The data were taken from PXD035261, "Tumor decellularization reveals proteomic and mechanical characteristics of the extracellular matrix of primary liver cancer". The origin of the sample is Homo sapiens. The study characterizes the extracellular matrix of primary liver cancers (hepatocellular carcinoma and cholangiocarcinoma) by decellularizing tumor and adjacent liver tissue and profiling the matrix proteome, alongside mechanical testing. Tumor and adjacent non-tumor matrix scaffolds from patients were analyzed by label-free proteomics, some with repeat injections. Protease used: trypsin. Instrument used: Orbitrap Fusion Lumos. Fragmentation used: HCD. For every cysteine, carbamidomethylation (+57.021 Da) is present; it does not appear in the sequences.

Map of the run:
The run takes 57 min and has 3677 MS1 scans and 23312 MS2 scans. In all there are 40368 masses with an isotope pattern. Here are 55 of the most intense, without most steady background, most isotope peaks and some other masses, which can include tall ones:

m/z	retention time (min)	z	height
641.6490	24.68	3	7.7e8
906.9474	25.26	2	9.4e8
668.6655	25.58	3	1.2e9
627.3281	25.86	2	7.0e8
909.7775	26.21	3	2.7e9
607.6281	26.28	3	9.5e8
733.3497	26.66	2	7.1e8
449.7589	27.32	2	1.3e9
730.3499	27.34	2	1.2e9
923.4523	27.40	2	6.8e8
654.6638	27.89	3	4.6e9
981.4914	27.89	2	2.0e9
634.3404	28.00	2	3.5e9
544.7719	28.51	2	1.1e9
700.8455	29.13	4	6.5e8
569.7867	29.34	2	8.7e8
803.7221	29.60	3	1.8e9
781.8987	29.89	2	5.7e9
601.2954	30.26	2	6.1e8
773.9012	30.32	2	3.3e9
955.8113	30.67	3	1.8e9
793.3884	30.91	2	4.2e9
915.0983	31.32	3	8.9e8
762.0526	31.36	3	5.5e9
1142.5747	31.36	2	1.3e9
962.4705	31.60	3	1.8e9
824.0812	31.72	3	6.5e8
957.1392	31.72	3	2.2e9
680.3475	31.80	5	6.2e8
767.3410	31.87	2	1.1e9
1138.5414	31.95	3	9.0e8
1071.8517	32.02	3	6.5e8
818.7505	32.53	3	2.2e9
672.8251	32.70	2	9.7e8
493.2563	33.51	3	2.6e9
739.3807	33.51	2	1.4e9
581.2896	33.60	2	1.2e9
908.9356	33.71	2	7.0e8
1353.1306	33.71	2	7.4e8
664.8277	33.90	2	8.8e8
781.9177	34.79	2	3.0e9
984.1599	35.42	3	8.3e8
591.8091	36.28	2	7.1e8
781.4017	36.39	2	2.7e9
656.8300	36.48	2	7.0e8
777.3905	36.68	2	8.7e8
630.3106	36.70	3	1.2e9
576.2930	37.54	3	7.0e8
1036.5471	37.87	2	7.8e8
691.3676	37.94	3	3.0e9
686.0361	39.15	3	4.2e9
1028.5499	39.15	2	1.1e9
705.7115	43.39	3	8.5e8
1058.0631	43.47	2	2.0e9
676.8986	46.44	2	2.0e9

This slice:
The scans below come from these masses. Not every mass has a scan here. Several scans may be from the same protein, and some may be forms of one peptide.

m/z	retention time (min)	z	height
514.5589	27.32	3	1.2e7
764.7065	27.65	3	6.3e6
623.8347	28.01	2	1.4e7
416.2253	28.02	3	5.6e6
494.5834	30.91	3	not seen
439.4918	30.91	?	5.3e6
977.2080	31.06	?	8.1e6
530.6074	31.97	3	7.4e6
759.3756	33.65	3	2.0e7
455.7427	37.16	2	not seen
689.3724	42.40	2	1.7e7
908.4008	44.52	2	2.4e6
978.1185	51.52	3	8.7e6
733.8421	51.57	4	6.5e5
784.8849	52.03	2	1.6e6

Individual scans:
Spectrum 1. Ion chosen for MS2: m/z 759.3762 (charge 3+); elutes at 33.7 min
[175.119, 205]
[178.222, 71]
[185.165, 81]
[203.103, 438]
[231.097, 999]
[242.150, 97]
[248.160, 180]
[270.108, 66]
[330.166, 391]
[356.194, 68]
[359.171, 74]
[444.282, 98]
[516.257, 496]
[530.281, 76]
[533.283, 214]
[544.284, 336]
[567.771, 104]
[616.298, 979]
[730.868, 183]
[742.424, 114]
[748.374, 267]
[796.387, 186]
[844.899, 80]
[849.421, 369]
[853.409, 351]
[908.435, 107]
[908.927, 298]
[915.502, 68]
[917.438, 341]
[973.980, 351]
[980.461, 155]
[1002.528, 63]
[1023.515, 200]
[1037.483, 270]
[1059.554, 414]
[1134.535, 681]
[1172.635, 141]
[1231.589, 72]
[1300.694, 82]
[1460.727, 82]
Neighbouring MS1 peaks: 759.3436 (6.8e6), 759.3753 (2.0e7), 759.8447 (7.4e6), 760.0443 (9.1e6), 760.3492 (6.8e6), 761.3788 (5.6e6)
ID: TEVLQNMCQIGSSNRNPVTK
Certainty: firm
From: Fibrillin-1 (FBN1, P35555)
Labelled peaks:
a2	203.103
b2	231.097
internal LQ	242.150
y2	248.160
b3	330.166
internal LQN	356.194
y4	444.282
y10^2+	530.281
y13^2+	730.868
y14^2+	796.387
y15-NH3^2+	844.899
y15^2+	853.409
y16-H2O^2+	908.435
y16-NH3^2+	908.927
y8	915.502
y16^2+	917.438
y17^2+	973.980
y9	1002.528
y18^2+	1023.515
y10	1059.554
y11	1172.635
y12	1300.694
y13	1460.727

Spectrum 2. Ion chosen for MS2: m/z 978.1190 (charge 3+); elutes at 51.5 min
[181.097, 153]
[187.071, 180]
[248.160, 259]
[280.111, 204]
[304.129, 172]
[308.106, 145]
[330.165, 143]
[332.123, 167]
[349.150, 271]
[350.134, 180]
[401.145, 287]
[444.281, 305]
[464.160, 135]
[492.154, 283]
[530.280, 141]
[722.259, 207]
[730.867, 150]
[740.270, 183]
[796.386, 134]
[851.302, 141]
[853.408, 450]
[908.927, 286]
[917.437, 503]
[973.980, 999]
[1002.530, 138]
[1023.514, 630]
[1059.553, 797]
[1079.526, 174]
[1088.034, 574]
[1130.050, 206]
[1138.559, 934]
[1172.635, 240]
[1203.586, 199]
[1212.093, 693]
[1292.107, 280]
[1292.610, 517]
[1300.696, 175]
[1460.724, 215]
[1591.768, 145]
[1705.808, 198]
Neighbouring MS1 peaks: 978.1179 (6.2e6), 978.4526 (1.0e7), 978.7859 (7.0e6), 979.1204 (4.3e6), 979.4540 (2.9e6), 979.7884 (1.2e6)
Compared with scan 1, this peptide measures about 656.23 Da heavier. The peaks in common include that scan's y12, y13, y13^2+, y14^2+, y15^2+, y16^2+, y17^2+ and y18^2+.
ID: EGYCFTEVLQNMCQIGSSNRNPVTK
Certainty: firm
From: Fibrillin-1 (FBN1, P35555)
Labelled peaks:
b2	187.071
y2	248.160
internal CF-CO	280.111
internal CF	308.106
internal TEV	330.165
b3-H2O	332.123
b3	350.134
y4	444.281
b4-H2O	492.154
y10^2+	530.280
y13^2+	730.867
b6-H2O	740.270
y14^2+	796.386
y15^2+	853.408
y16-NH3^2+	908.927
y16^2+	917.437
y17^2+	973.980
y9	1002.530
y18^2+	1023.514
y10	1059.553
y19-NH3^2+	1079.526
y19^2+	1088.034
y20-NH3^2+	1130.050
y20^2+	1138.559
y11	1172.635
y21-NH3^2+	1203.586
y21^2+	1212.093
y22^2+	1292.107
y22^2+ iso1	1292.610
y12	1300.696
y13	1460.724
y14	1591.768
y15	1705.808

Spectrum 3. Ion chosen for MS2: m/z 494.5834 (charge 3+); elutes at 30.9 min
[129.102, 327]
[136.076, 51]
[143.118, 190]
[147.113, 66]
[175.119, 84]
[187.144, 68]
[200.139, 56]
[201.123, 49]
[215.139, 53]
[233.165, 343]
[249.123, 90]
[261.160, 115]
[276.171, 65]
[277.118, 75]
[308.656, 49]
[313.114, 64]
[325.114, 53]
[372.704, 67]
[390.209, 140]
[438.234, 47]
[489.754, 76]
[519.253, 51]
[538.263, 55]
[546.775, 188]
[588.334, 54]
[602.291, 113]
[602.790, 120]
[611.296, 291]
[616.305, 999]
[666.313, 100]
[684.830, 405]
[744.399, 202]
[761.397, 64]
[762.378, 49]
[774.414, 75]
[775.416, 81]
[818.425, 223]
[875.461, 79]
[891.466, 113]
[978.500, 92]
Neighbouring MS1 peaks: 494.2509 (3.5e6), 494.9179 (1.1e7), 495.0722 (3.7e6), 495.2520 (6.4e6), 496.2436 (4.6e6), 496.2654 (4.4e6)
ID: IFENSFKPEAGSR
Certainty: firm
From: Collagen alpha-1(XIV) chain (COL14A1, Q05707)
Labelled peaks:
y1	175.119
a2	233.165
internal FE-CO	249.123
b2	261.160
internal FK	276.171
internal FE	277.118
y6^2+	308.656
y7^2+	372.704
y9^2+	489.754
y5	519.253
b9-NH3^2+	538.263
b9^2+	546.775
b11-NH3^2+	602.291
b11-NH3^2+ iso1	602.790
y11^2+	611.296
y6	616.305
y12^2+	684.830
y7	744.399
y8	891.466
y9	978.500

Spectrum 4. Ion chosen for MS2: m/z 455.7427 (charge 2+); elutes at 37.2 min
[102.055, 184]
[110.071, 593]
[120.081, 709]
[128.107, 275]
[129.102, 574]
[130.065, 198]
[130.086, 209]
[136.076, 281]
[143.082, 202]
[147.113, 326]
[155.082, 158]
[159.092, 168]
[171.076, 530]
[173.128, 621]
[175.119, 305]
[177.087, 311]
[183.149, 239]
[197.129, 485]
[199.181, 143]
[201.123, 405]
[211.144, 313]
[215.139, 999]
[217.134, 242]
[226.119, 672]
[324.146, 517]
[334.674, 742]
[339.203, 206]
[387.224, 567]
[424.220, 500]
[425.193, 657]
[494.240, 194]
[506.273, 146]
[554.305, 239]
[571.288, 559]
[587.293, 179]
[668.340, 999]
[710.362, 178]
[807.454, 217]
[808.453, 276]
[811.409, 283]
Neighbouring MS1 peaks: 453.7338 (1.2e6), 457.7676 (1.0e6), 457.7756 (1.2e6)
ID: VTWHPLSA
Certainty: good
From: Collagen alpha-1(XIV) chain (COL14A1, Q05707)
Labelled peaks:
H immonium	110.071
W immonium	159.092
a2	173.128
y2	177.087
b2	201.123
y4	387.224
internal TWH	425.193
y5-H2O	506.273
y6	710.362
y7	811.409

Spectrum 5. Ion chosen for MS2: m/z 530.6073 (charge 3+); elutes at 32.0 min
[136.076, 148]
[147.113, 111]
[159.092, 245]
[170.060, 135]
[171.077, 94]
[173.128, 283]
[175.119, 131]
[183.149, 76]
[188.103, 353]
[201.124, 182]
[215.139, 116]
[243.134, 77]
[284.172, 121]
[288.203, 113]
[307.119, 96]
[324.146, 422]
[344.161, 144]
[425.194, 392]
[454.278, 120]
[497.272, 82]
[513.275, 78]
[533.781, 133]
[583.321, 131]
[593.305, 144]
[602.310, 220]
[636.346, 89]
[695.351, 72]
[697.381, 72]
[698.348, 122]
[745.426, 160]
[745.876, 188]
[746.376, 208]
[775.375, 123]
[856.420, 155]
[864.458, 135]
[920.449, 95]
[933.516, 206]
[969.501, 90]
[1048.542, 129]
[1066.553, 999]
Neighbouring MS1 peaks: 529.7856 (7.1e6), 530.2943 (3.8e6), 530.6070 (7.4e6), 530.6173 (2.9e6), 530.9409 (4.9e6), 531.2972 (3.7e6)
Compared with scan 4, the neutral mass is about 679.33 Da heavier. The peaks in common include that scan's b2. Moved by the same mass: that scan's y2 to 856.420 (y8 here), y4 to 1066.553 (y10 here).
ID: VTWHPLSADEGLHK
Certainty: firm
From: Collagen alpha-1(XIV) chain (COL14A1, Q05707)
Labelled peaks:
y1	147.113
W immonium	159.092
a2	173.128
b2	201.124
y2	284.172
internal WH	324.146
internal TWH	425.194
y4	454.278
y10^2+	533.781
y5	583.321
y11-H2O^2+	593.305
y11^2+	602.310
y12^2+	695.351
y6	698.348
y13^2+	745.876
y13^2+ iso1	746.376
y8	856.420
y9	969.501
y10-H2O	1048.542
y10	1066.553

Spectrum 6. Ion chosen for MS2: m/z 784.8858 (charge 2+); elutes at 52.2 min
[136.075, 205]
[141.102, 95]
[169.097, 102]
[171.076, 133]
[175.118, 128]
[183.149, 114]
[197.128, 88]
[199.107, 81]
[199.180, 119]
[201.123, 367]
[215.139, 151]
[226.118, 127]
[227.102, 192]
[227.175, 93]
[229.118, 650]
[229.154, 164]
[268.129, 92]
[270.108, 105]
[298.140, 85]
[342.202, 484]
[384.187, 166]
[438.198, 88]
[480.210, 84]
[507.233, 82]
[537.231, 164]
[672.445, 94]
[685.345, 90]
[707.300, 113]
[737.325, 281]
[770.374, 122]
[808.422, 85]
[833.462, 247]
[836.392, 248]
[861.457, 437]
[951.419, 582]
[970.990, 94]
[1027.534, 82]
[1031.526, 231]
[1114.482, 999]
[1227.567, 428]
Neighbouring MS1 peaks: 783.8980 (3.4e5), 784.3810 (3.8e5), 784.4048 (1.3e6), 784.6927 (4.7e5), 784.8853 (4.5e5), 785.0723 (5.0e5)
ID: DLLLYDVTENSMR
Certainty: firm
From: Collagen alpha-1(XIV) chain (COL14A1, Q05707)
Labelled peaks:
Y immonium	136.075
y1	175.118
internal LL-CO	199.180
a2	201.123
internal LL	227.175
b2	229.118
b3	342.202
y4	507.233
y6	737.325
y7	836.392
y8	951.419
y9	1114.482
y10	1227.567

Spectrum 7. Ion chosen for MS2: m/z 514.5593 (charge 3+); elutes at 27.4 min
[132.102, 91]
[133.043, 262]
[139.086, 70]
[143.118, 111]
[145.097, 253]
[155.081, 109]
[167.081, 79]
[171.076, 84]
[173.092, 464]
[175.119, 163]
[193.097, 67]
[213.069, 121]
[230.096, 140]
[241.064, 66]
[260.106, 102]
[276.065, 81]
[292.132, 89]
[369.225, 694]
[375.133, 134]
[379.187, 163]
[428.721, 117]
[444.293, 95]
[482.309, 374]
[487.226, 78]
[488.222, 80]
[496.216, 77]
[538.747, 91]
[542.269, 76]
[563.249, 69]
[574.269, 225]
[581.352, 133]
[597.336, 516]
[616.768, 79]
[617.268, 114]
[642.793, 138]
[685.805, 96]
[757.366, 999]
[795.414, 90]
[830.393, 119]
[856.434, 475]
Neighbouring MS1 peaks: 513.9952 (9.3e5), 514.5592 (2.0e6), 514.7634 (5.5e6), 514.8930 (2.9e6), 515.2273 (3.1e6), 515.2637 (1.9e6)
ID: CPPGFTQHHTSCI
Certainty: fair
From: Fibrillin-1 (FBN1, P35555), if the peptide is right
Labelled peaks:
y1	132.102
a1	133.043
a2	230.096
y2	292.132
b11-H2O^2+	616.768
y5	617.268
y11^2+	642.793

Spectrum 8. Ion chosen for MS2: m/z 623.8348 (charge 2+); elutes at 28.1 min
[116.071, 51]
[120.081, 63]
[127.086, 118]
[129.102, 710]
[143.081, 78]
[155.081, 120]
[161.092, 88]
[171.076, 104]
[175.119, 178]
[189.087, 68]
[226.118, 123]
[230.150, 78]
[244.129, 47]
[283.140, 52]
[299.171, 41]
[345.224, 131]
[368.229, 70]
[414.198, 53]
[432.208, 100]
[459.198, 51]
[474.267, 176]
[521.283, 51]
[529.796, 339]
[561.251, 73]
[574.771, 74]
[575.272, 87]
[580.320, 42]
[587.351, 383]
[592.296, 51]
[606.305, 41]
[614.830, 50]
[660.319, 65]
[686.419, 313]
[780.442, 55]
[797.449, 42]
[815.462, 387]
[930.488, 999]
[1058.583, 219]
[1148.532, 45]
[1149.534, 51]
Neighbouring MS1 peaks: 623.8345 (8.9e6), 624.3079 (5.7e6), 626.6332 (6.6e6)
ID: STKDEVIEAVR
Certainty: firm
From: Collagen alpha-1(XIV) chain (COL14A1, Q05707)
Labelled peaks:
a2	161.092
b2-H2O	171.076
y1	175.119
b2	189.087
internal TK	230.150
internal KD	244.129
b3-H2O	299.171
y3	345.224
b4-H2O	414.198
b4	432.208
y4	474.267
y9-NH3^2+	521.283
y9^2+	529.796
b5	561.251
y10^2+	580.320
y5	587.351
p-H2O^2+	614.830
b6	660.319
y6	686.419
y7-H2O	797.449
y7	815.462
y8	930.488
y9	1058.583

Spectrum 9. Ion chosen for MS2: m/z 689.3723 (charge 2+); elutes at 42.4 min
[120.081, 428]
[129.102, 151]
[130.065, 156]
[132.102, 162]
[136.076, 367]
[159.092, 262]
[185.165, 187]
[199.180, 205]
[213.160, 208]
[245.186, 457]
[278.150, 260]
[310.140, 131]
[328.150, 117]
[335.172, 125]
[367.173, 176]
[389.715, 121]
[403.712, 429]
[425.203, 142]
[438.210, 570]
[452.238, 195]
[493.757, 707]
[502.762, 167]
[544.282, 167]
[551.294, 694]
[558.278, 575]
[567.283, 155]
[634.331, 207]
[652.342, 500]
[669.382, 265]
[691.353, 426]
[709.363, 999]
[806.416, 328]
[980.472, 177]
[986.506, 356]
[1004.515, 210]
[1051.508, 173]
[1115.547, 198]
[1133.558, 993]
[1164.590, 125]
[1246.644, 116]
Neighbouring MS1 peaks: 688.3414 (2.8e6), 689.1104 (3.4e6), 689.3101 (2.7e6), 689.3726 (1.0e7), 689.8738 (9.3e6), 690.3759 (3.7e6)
ID: ASAHAITGPPTELI
Certainty: firm
From: Collagen alpha-1(XIV) chain (COL14A1, Q05707)
Labelled peaks:
y1	132.102
y2	245.186
internal PTE-H2O	310.140
internal PTE	328.150
b4	367.173
b9^2+	403.712
internal PPTE	425.203
b5	438.210
b10^2+	452.238
b11-H2O^2+	493.757
b11^2+	502.762
b6	551.294
b12-H2O^2+	558.278
b12^2+	567.283
b7-H2O	634.331
b7	652.342
y6	669.382
b8-H2O	691.353
b8	709.363
b9	806.416
b11-H2O	986.506
b11	1004.515
b12-H2O	1115.547
b12	1133.558
b13	1246.644

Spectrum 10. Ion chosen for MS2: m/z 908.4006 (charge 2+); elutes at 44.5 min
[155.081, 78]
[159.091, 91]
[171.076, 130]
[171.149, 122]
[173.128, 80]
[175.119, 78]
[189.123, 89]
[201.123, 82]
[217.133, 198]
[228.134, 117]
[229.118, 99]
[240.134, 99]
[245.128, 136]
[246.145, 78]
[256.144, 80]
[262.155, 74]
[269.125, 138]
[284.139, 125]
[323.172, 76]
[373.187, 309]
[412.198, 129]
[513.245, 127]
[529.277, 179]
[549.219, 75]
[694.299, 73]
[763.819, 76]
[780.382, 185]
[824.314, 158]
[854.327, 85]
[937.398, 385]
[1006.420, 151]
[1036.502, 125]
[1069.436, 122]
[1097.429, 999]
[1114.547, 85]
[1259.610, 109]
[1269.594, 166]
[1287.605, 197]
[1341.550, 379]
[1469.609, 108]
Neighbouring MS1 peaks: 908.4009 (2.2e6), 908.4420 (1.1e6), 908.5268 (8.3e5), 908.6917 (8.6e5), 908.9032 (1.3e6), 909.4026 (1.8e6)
ID: GWGPHCEICPFQGTVA
Certainty: good
From: Fibrillin-1 (FBN1, P35555)
Labelled peaks:
W immonium	159.091
y2	189.123
internal PFQ	373.187
b9^2+	549.219
b13^2+	763.819
b7	824.314
b8	937.398
a9	1069.436
b9	1097.429
b11	1341.550
b12	1469.609

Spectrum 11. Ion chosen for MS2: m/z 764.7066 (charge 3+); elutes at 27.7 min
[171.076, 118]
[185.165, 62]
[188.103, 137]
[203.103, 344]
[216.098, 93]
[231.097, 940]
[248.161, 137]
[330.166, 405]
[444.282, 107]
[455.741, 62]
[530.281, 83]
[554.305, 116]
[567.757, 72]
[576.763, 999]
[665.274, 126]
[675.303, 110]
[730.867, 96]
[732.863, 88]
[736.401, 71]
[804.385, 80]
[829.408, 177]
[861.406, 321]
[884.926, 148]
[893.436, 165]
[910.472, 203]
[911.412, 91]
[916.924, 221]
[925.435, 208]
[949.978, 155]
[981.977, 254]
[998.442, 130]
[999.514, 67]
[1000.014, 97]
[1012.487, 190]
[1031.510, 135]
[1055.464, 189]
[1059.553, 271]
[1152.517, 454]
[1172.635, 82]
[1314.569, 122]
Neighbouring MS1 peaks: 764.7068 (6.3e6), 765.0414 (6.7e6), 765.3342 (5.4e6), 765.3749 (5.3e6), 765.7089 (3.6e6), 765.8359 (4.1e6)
Against scan 1, this peptide measures about 15.99 Da heavier. Recurring here: that scan's b2, b3, y2, y4, y10, y10^2+, y11 and y13^2+. Shifted by that mass, divided by the ion's charge: that scan's y14^2+ to 804.385, y15^2+ to 861.406, y16^2+ to 925.435, y17^2+ to 981.977, y18^2+ to 1031.510.
ID: TEVLQNM[Oxidation]CQIGSSNRNPVTK
Certainty: firm
From: Fibrillin-1 (FBN1, P35555)
Labelled peaks:
a2	203.103
b2	231.097
y2	248.161
b3	330.166
y4	444.282
y10^2+	530.281
y13^2+	730.867
y14^2+	804.385
y15-CH4SO^2+	829.408
y15^2+	861.406
y16-CH4SO^2+	893.436
y16-NH3^2+	916.924
y16^2+	925.435
y17-CH4SO^2+	949.978
y17^2+	981.977
y18-CH4SO^2+	999.514
y18-CH4SO^2+ iso1	1000.014
y18^2+	1031.510
y10	1059.553
y11	1172.635

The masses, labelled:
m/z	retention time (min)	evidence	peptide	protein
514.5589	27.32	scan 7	CPPGFTQHHTSCI (uncertain)	FBN1, if the peptide is right
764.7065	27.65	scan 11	TEVLQNM[Oxidation]CQIGSSNRNPVTK	FBN1
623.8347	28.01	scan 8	STKDEVIEAVR	COL14A1
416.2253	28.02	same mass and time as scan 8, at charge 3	STKDEVIEAVR	COL14A1
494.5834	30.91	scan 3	IFENSFKPEAGSR	COL14A1
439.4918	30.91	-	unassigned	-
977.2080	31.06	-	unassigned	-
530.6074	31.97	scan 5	VTWHPLSADEGLHK	COL14A1
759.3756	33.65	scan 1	TEVLQNMCQIGSSNRNPVTK	FBN1
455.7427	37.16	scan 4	VTWHPLSA	COL14A1
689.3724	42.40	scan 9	ASAHAITGPPTELI	COL14A1
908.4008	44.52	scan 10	GWGPHCEICPFQGTVA	FBN1
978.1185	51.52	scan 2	EGYCFTEVLQNMCQIGSSNRNPVTK	FBN1
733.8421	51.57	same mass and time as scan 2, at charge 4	EGYCFTEVLQNMCQIGSSNRNPVTK	FBN1
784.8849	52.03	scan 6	DLLLYDVTENSMR	COL14A1

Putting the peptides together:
- Scans 1, 2, 10 and 11: 3 peptides of Fibrillin-1 (FBN1, P35555). These scans cover residues 2336-2360 and 2370-2385 of its 2871 residues. Scan 7 may belong here too.
- Scans 3, 4, 5, 6, 8 and 9: 6 peptides of Collagen alpha-1(XIV) chain (COL14A1, Q05707). These scans cover residues 216-226, 244-256, 347-360, 448-460 and 642-655 of its 1796 residues.